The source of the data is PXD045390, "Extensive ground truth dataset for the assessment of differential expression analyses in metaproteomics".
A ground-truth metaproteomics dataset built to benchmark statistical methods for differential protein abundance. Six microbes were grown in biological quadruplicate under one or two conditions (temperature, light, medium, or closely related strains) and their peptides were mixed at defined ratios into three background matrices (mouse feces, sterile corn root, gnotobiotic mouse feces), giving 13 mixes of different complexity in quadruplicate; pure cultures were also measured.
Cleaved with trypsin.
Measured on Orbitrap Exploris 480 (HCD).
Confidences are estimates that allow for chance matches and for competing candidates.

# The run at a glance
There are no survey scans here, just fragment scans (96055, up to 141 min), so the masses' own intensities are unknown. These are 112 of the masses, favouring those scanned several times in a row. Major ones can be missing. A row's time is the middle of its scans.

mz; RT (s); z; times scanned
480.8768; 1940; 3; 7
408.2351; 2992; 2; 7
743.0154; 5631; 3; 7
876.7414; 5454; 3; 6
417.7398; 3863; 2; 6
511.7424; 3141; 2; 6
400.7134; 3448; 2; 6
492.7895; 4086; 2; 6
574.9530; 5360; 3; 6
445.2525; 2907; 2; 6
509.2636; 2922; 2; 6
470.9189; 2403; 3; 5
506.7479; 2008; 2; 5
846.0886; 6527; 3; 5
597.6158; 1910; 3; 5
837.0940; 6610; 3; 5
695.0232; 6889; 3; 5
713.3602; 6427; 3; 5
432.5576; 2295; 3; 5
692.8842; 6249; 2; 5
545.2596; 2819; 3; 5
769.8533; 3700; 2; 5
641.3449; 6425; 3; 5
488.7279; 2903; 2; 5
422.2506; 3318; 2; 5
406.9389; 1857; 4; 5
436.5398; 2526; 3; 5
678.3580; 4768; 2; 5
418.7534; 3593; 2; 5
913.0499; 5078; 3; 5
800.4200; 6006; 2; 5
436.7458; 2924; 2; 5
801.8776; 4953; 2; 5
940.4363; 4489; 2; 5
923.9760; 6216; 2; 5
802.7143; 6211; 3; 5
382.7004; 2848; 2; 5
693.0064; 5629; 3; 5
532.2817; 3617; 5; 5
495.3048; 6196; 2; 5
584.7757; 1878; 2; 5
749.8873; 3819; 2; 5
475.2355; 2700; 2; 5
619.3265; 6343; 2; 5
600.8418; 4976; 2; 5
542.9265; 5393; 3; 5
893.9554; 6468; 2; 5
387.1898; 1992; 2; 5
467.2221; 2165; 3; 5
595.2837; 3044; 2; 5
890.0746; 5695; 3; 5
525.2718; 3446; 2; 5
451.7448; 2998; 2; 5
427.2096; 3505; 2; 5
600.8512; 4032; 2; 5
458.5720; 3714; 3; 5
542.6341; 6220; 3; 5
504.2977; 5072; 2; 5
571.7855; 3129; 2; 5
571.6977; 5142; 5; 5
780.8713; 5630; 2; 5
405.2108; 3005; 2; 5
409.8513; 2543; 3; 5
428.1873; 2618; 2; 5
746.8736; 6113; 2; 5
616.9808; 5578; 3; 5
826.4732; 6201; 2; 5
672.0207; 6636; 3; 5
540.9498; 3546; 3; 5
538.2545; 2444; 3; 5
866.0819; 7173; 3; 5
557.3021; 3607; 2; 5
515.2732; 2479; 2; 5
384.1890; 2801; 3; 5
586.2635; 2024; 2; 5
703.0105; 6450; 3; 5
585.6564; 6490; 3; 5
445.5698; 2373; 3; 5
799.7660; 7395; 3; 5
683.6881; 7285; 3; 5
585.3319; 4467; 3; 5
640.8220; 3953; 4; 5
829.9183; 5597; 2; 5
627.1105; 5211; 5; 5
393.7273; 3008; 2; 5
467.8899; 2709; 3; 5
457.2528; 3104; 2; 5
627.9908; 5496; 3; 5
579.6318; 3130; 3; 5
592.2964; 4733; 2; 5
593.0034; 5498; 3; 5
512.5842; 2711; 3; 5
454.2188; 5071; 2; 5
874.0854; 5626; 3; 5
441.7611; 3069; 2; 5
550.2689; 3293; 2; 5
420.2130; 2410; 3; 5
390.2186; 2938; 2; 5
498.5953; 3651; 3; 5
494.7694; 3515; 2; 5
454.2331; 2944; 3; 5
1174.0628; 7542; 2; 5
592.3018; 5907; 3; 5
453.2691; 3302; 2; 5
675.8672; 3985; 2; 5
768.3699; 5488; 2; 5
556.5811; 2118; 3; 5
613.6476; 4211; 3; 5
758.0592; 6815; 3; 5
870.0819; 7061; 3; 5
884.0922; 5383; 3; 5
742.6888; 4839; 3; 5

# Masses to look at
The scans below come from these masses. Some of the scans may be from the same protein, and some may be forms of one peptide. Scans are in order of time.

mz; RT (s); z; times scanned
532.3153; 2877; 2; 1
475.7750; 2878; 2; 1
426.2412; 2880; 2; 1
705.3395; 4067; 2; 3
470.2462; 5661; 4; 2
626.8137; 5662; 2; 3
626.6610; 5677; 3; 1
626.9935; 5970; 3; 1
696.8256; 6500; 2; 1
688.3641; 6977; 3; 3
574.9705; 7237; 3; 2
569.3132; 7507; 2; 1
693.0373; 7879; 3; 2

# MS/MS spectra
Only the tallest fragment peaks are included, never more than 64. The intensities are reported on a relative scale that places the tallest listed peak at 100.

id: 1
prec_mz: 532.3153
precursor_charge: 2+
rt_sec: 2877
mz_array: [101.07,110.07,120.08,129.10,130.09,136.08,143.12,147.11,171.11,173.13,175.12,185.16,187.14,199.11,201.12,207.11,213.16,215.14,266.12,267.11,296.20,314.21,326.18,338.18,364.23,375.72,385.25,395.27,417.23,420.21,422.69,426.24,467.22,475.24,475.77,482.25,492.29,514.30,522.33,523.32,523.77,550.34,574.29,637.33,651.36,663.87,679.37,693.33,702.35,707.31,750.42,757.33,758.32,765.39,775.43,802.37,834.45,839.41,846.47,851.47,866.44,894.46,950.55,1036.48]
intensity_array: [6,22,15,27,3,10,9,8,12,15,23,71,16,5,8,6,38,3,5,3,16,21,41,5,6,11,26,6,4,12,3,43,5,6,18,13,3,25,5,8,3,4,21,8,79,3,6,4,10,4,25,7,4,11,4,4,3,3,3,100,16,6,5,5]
Labelled peaks: {"imm. H": 110.07, "internal VT-CO": 173.13, "y1": 175.12, "a2": 185.16, "internal VT": 201.12, "b2": 213.16, "internal HE": 267.11, "b3-H2O": 296.20, "b3": 314.21, "y5(2+)": 326.18, "internal TVH": 338.18, "y6(2+)": 375.72, "y3": 385.25, "b4-H2O": 395.27, "y7-H2O(2+)": 417.23, "y7(2+)": 426.24, "internal TVHE": 467.22, "y8(2+)": 475.77, "y4": 514.30, "b5": 550.34, "y5": 651.36, "b6": 679.37, "y6": 750.42, "y7": 851.47}
Proposed sequence: LVTVHEPIR (confidence 99%)

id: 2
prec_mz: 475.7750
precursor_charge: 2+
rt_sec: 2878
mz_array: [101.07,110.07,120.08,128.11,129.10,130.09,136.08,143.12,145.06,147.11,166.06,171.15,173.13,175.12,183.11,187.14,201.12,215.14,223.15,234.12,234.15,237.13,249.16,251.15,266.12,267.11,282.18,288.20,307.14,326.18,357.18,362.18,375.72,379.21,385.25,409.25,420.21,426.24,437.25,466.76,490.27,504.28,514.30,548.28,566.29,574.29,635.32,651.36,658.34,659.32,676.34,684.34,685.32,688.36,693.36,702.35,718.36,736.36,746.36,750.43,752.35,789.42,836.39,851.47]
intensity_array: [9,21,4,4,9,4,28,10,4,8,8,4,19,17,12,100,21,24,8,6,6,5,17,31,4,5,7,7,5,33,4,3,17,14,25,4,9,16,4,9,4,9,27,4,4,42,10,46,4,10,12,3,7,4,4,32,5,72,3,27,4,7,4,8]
Compared with scan 1, the neutral mass is about 113.08 Da lighter. Recurring here: that scan's y3, y4, y5, y5(2+), y6, y6(2+), y7 and y7(2+). Moved by the same mass: scan 1's b3 to 201.12 (b2 here), b5 to 437.25 (b4 here), b6 to 566.29 (b5 here).
Labelled peaks: {"imm. H": 110.07, "a2": 173.13, "y1": 175.12, "b2-H2O": 183.11, "b2": 201.12, "b3-H2O": 282.18, "y2": 288.20, "y5(2+)": 326.18, "y6(2+)": 375.72, "y3": 385.25, "a4": 409.25, "y7(2+)": 426.24, "b4": 437.25, "y4": 514.30, "b5-H2O": 548.28, "b5": 566.29, "y5": 651.36, "y6": 750.43, "y7": 851.47}
Proposed sequence: VTVHEPIR (confidence 99%)

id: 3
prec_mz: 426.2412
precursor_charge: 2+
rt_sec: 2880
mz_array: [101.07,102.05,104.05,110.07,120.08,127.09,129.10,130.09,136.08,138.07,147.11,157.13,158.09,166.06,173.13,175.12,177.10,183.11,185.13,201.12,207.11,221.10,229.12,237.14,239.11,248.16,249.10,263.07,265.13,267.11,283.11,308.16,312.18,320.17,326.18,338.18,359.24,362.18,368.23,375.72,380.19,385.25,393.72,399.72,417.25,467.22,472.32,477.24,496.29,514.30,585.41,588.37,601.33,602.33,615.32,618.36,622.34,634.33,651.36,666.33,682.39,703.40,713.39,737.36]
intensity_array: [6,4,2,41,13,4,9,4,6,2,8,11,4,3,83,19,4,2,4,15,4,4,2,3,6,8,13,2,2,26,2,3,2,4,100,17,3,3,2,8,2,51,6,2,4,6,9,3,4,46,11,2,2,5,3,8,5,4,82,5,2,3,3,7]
Relative to scan 2, the neutral mass is about 99.07 Da lighter. Shared peaks include that scan's y1, y3, y4, y5, y5(2+) and y6(2+). Moved by the same mass: scan 2's b4 to 338.18 (b3 here), b5 to 467.22 (b4 here).
Labelled peaks: {"imm. E": 102.05, "imm. H": 110.07, "y1-NH3": 158.09, "a2": 173.13, "y1": 175.12, "b2-H2O": 183.11, "b2": 201.12, "internal VH": 237.14, "internal HE-CO": 239.11, "internal HE-H2O": 249.10, "internal HE": 267.11, "b3-H2O": 320.17, "y5(2+)": 326.18, "b3": 338.18, "y3-NH3": 368.23, "y6(2+)": 375.72, "y3": 385.25, "b4": 467.22, "internal HEPI": 477.24, "y4-H2O": 496.29, "y4": 514.30, "y5-NH3": 634.33, "y5": 651.36}
Proposed sequence: TVHEPIR (confidence 99%)

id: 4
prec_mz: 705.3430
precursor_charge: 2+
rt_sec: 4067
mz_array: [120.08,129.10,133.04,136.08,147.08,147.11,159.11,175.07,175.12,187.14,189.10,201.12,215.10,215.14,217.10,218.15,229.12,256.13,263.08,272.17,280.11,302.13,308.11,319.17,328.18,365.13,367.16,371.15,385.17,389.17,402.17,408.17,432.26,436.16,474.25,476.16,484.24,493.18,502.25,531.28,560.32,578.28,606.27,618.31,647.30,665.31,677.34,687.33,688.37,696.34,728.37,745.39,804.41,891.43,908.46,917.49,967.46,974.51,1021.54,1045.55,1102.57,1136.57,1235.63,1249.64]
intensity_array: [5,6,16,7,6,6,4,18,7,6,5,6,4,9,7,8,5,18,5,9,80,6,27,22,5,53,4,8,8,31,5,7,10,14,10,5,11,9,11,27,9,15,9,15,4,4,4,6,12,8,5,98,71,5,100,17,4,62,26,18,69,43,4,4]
Labelled peaks: {"imm. F": 120.08, "y1-H2O": 129.10, "a1": 133.04, "y1": 147.11, "y2-NH3": 201.12, "y2": 218.15, "a2": 280.11, "b2": 308.11, "b3": 365.13, "internal PSEA": 385.17, "a4": 408.17, "b4": 436.16, "b5": 493.18, "y5": 531.28, "a6": 578.28, "b6": 606.27, "y6": 618.31, "b7-H2O": 687.33, "parent-H2O(2+)": 696.34, "y8": 804.41, "y9": 917.49, "y10": 974.51, "y11": 1045.55, "y12": 1102.57, "y13": 1249.64}
Proposed sequence: C(cam)FGAGIVSSPSEAK (confidence 99%)
Another precursor seems to contribute: SSVDLYGQQIGSR/2 at m/z 705.35, with b2 175.07, y1 175.12, y3 319.17, b4 389.17, y4 432.26, b5 502.25, b6 665.31, y6 688.37, y7 745.39, y8 908.46, y9 1021.54, y10 1136.57, y11 1235.63

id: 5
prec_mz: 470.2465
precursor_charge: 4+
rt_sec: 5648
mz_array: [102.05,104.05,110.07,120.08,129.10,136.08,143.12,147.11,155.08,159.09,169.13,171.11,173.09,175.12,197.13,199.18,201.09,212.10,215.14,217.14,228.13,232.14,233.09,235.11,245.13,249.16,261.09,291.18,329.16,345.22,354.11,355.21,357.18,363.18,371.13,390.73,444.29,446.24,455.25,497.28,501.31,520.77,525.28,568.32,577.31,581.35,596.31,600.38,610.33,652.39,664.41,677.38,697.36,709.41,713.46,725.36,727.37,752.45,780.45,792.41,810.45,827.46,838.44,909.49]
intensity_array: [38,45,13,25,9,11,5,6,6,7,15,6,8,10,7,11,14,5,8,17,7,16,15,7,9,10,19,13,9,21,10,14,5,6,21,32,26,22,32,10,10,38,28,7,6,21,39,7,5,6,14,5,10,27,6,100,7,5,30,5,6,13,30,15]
Labelled peaks: {"imm. E": 102.05, "imm. M": 104.05, "imm. H": 110.07, "internal VA-CO": 143.12, "internal PV-CO": 169.13, "internal VA": 171.11, "internal AE-CO": 173.09, "y1": 175.12, "internal PV": 197.13, "internal AE": 201.09, "internal LM-CO": 217.14, "y2": 232.14, "internal ME-CO": 233.09, "internal LM": 245.13, "internal ME": 261.09, "y5(2+)": 291.18, "b3": 329.16, "y3": 345.22, "y7(2+)": 355.21, "b7(2+)": 363.18, "y8(2+)": 390.73, "y4": 444.29, "y9-H2O(2+)": 446.24, "y9(2+)": 455.25, "a5": 497.28, "y10(2+)": 520.77, "b5": 525.28, "a6": 568.32, "y11(2+)": 577.31, "y5": 581.35, "b6": 596.31, "y6": 652.39, "a7": 697.36, "y7": 709.41, "b7": 725.36, "y8": 780.45, "b8": 838.44, "y9": 909.49}
Proposed sequence: DGRPVAELMEAGAHVIGR (confidence 99%)

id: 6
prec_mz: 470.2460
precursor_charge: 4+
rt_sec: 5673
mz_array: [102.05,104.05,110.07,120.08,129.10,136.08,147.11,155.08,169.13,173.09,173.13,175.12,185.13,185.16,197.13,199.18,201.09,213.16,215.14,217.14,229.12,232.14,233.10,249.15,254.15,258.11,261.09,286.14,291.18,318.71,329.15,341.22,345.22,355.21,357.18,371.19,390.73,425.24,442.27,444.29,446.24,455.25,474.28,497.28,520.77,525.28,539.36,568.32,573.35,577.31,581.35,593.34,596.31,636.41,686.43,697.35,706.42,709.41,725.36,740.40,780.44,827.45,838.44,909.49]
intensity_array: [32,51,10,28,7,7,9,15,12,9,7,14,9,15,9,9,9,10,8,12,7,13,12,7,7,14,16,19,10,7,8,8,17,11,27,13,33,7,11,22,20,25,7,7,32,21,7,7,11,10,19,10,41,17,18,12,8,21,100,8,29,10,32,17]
Same precursor as scan 5 and at about the same time. Recurring here: scan 5's y7, y7(2+), y8, y8(2+), y9, y9(2+), y10(2+) and y11(2+).
Labelled peaks: {"imm. E": 102.05, "imm. M": 104.05, "imm. H": 110.07, "internal PV-CO": 169.13, "internal AE-CO": 173.09, "y1": 175.12, "internal VI-CO": 185.16, "internal PV": 197.13, "internal AE": 201.09, "internal VI": 213.16, "y2": 232.14, "internal ME-CO": 233.10, "internal EAG": 258.11, "internal ME": 261.09, "y5(2+)": 291.18, "b3": 329.15, "y3": 345.22, "y7(2+)": 355.21, "y8(2+)": 390.73, "y4": 444.29, "y9-H2O(2+)": 446.24, "y9(2+)": 455.25, "a5": 497.28, "y10(2+)": 520.77, "b5": 525.28, "a6": 568.32, "y11(2+)": 577.31, "y5": 581.35, "b6": 596.31, "y7": 709.41, "b7": 725.36, "y8": 780.44, "b8": 838.44, "y9": 909.49}
Proposed sequence: DGRPVAELMEAGAHVIGR (confidence 99%)

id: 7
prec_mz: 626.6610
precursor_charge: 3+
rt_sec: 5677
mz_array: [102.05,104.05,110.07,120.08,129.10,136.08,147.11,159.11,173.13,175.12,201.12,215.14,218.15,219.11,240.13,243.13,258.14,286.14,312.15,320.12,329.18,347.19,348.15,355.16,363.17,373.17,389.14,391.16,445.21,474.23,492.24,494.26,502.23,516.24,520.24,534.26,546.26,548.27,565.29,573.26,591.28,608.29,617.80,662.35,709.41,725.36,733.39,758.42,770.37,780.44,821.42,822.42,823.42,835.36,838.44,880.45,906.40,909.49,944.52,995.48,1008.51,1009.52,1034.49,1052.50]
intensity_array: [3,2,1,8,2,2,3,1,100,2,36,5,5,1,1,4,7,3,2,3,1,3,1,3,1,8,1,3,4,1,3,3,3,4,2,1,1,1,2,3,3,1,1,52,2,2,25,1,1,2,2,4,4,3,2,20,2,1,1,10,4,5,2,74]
Same neutral mass as scan 5, at another charge and at about the same time. Recurring here: scan 5's b7, b8, y1, y7, y8 and y9.
Labelled peaks: {"imm. E": 102.05, "imm. M": 104.05, "imm. H": 110.07, "y1": 175.12, "y7": 709.41, "b7": 725.36, "y8": 780.44, "b8-NH3": 821.42, "b8": 838.44, "y9": 909.49}
Proposed sequence: DGRPVAELMEAGAHVIGR (confidence 90%)
Another precursor seems to contribute: SLGDFAPAFEAK/2 at m/z 626.81, with y1 147.11, b2 201.12, y2 218.15, b3 258.14, y3 347.19, b4 373.17, y4 494.26, b5 520.24, y5 565.29, b6 591.28, y6 662.35, y7 733.39, y8 880.45, y9 995.48, y10 1052.50

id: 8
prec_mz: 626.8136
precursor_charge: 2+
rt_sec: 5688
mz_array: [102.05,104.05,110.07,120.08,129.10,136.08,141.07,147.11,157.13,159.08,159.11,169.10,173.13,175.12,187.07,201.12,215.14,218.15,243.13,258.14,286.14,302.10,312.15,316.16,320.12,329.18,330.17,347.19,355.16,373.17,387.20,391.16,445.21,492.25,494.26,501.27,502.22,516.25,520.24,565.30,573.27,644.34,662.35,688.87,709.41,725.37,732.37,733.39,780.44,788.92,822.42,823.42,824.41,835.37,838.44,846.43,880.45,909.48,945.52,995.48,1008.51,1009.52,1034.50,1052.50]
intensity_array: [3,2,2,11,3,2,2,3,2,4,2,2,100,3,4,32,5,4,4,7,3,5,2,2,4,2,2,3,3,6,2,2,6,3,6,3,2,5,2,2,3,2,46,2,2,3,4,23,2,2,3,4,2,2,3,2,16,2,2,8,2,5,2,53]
Labelled peaks: {"imm. E": 102.05, "imm. F": 120.08, "y1-H2O": 129.10, "y1": 147.11, "internal AP": 169.10, "a2": 173.13, "b2": 201.12, "y2": 218.15, "b3": 258.14, "internal LGD": 286.14, "internal FAP": 316.16, "internal GDF": 320.12, "y3-H2O": 329.18, "y3-NH3": 330.17, "y3": 347.19, "b4-H2O": 355.16, "b4": 373.17, "internal GDFA": 391.16, "internal PAFE": 445.21, "a5": 492.25, "y4": 494.26, "internal PAFEA": 516.25, "b5": 520.24, "y5": 565.30, "b6-H2O": 573.27, "y6-H2O": 644.34, "y6": 662.35, "y7": 733.39, "y8": 880.45, "y9": 995.48, "y10-H2O": 1034.50, "y10": 1052.50}
Proposed sequence: SLGDFAPAFEAK (confidence 99%)

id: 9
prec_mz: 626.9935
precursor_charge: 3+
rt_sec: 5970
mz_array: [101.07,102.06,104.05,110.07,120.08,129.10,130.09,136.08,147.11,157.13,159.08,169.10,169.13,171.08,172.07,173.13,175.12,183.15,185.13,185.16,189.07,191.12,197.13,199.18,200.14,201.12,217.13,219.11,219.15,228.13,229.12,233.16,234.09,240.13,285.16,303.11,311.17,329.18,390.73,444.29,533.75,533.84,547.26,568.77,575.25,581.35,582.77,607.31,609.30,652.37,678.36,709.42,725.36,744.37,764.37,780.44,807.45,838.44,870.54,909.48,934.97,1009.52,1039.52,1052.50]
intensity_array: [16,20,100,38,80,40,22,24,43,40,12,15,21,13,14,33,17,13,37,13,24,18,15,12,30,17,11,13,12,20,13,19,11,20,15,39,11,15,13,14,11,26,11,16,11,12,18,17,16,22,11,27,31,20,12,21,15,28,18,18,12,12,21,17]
Labelled peaks: {"imm. E": 102.06, "imm. M": 104.05, "imm. H": 110.07, "y1": 175.12, "y8(2+)": 390.73, "y4": 444.29, "y5": 581.35, "y7": 709.42, "b7": 725.36, "y8": 780.44, "b8": 838.44, "y9": 909.48}
Proposed sequence: DGRPVAELMEAGAHVIGR isolated at M+1 (confidence 90%)

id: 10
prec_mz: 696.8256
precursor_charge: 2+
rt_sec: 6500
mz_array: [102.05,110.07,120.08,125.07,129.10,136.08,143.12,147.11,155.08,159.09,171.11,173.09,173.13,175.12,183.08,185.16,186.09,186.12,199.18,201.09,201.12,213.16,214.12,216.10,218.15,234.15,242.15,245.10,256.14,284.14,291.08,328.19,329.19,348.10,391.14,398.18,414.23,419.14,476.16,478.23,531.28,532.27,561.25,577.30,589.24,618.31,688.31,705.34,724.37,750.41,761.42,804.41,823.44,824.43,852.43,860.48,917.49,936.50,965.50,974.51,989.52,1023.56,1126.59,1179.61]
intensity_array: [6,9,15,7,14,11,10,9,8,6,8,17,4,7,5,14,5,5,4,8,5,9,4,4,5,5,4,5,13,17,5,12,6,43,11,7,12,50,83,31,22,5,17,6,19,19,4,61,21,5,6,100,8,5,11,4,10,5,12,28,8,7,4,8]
Relative to scan 4, this peptide measures about 17.03 Da lighter. Shared peaks include scan 4's y1, y2, y5, y6, y8, y9 and y10. Shifted by that mass: scan 4's b2 to 291.08, b3 to 348.10, b4 to 419.14, b5 to 476.16, b6 to 589.24.
Labelled peaks: {"imm. E": 102.05, "imm. F": 120.08, "y1-H2O": 129.10, "internal GI-CO": 143.12, "y1": 147.11, "internal GI": 171.11, "internal EA-CO": 173.09, "internal EA-H2O": 183.08, "internal IV-CO": 185.16, "internal GAG": 186.09, "internal EA": 201.09, "y2-NH3": 201.12, "internal IV": 213.16, "y2": 218.15, "internal AGI": 242.15, "b2": 291.08, "b3": 348.10, "a4": 391.14, "b4": 419.14, "b5": 476.16, "y5": 531.28, "a6": 561.25, "b6": 589.24, "y6": 618.31, "b7": 688.31, "y7": 705.34, "y8": 804.41, "y9": 917.49, "y10": 974.51}
Proposed sequence: C(pyrocam)FGAGIVSSPSEAK (confidence 75%)

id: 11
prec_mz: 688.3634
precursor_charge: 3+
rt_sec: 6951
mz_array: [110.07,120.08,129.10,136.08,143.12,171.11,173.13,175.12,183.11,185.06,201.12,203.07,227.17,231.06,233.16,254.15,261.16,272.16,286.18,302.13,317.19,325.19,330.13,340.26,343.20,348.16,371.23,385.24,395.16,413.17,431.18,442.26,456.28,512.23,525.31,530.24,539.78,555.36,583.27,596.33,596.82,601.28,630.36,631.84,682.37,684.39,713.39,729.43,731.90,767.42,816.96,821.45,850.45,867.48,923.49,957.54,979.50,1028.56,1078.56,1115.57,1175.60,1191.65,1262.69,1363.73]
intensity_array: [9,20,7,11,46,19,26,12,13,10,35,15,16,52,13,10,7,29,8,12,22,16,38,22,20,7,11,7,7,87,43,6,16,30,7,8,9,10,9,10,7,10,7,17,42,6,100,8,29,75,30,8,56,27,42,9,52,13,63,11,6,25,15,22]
Labelled peaks: {"imm. F": 120.08, "imm. Y": 136.08, "y1": 175.12, "y10(2+)": 539.78, "y11(2+)": 596.33, "y6": 630.36, "y12(2+)": 631.84, "parent-H2O(3+)": 682.37, "y9": 979.50, "y10": 1078.56, "y11": 1191.65, "y12": 1262.69}
Proposed sequence: LNYPEAIALVSDFVVEGAR (confidence 55%)

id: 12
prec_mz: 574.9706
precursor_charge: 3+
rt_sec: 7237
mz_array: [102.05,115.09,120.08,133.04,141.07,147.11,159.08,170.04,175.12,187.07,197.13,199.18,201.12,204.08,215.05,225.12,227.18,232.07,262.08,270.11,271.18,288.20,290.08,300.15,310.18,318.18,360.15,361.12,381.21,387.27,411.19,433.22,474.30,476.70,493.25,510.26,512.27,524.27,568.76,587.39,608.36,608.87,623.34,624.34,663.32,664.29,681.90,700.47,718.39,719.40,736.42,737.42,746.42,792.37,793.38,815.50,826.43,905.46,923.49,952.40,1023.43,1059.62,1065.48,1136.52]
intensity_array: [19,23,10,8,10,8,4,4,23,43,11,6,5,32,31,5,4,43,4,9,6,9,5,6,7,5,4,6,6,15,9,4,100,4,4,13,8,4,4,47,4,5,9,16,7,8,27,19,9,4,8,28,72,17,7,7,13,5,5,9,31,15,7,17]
Labelled peaks: {"imm. E": 102.05, "imm. F": 120.08, "imm. C(cam)": 133.04, "y1": 175.12, "internal LL-CO": 199.18, "internal LS": 201.12, "a2": 204.08, "internal LL": 227.18, "b2": 232.07, "internal C(cam)E-CO": 262.08, "y2-NH3": 271.18, "y2": 288.20, "internal C(cam)E": 290.08, "internal PFD": 360.15, "b3": 361.12, "y3": 387.27, "internal EFR": 433.22, "y4": 474.30, "b9(2+)": 568.76, "y5": 587.39, "y10(2+)": 608.36, "y10(2+)+i": 608.87, "b5": 664.29, "y11(2+)": 681.90, "y6": 700.47, "y12(2+)": 746.42, "y7": 815.50, "y13(2+)": 826.43, "b8": 1023.43, "y9": 1059.62, "b9": 1136.52}
Proposed sequence: AC(cam)EFRPFDLLSVLR (confidence 99%)

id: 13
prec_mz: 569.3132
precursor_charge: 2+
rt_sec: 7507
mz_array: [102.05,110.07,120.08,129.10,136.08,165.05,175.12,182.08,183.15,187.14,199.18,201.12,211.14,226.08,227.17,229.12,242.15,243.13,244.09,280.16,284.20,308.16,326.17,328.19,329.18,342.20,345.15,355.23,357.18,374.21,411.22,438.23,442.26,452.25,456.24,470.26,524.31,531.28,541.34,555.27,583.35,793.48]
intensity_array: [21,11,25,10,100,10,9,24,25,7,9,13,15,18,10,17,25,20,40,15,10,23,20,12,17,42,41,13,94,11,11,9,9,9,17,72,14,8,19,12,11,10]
Labelled peaks: {"imm. Y": 136.08, "y1": 182.08, "a2": 201.12, "b2": 229.12, "b3": 342.20, "y2": 345.15, "internal ILQ": 355.23, "internal PIY": 374.21, "internal DILQ": 470.26, "y4": 555.27, "b5": 583.35, "b7": 793.48}
Proposed sequence: IDILQPIYY (confidence 98%)

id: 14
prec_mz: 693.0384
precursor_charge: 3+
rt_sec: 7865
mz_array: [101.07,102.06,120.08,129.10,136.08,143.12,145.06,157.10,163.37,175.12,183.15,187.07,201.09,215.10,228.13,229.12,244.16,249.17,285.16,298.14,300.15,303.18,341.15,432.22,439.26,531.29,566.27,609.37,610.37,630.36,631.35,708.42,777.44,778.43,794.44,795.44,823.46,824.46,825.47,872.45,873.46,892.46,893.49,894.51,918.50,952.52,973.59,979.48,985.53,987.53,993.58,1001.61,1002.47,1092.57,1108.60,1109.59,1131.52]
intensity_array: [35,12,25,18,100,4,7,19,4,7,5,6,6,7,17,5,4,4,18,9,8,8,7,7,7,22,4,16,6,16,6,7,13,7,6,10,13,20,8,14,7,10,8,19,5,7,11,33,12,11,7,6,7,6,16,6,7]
Labelled peaks: {"imm. E": 102.06, "imm. F": 120.08, "imm. Y": 136.08, "y1": 175.12, "internal EG": 187.07, "internal EA": 201.09, "b2": 228.13, "internal VE": 229.12, "internal PEA": 298.14, "y3": 303.18, "y4": 432.22, "y5": 531.29, "y6": 630.36, "y7": 777.44, "y15(2+)": 795.44, "b8": 872.45, "y8": 892.46, "y9": 979.48, "b9": 985.53, "y10": 1092.57}
Proposed sequence: LNYPEAIALISDFVVEGAR (confidence 99%)

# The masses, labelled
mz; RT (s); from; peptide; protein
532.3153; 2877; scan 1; LVTVHEPIR; ureA
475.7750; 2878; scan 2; VTVHEPIR; ureA
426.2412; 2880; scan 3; TVHEPIR; ureA
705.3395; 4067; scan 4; C(cam)FGAGIVSSPSEAK; phhA
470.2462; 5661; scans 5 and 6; DGRPVAELMEAGAHVIGR; ureA
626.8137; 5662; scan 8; SLGDFAPAFEAK; phhA
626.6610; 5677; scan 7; DGRPVAELMEAGAHVIGR; ureA
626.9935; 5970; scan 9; DGRPVAELMEAGAHVIGR isolated at M+1; ureA
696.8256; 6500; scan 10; C(pyrocam)FGAGIVSSPSEAK (uncertain); phhA, if the peptide is right
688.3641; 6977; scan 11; LNYPEAIALVSDFVVEGAR (uncertain); a variant or close relative of ureA, if the peptide is right
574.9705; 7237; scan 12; AC(cam)EFRPFDLLSVLR; phhA
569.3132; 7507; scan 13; IDILQPIYY; phhA
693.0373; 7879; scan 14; LNYPEAIALISDFVVEGAR; ureA

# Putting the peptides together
- Scans 1, 2, 3, 5, 6, 7, 9 and 14: 5 peptides of Urease subunit gamma (ureA, Q1MCV5, Rhizobium johnstonii). These scans cover residues 30-66 and 92-100 of its 100 residues. Scan 11 may belong here too.
- Scans 4, 8, 12 and 13: 4 peptides of Phenylalanine-4-hydroxylase (phhA, Q1MI56, Rhizobium johnstonii). These scans cover residues 179-192, 199-212, 217-225 and 250-261 of its 263 residues. Scan 10 may belong here too.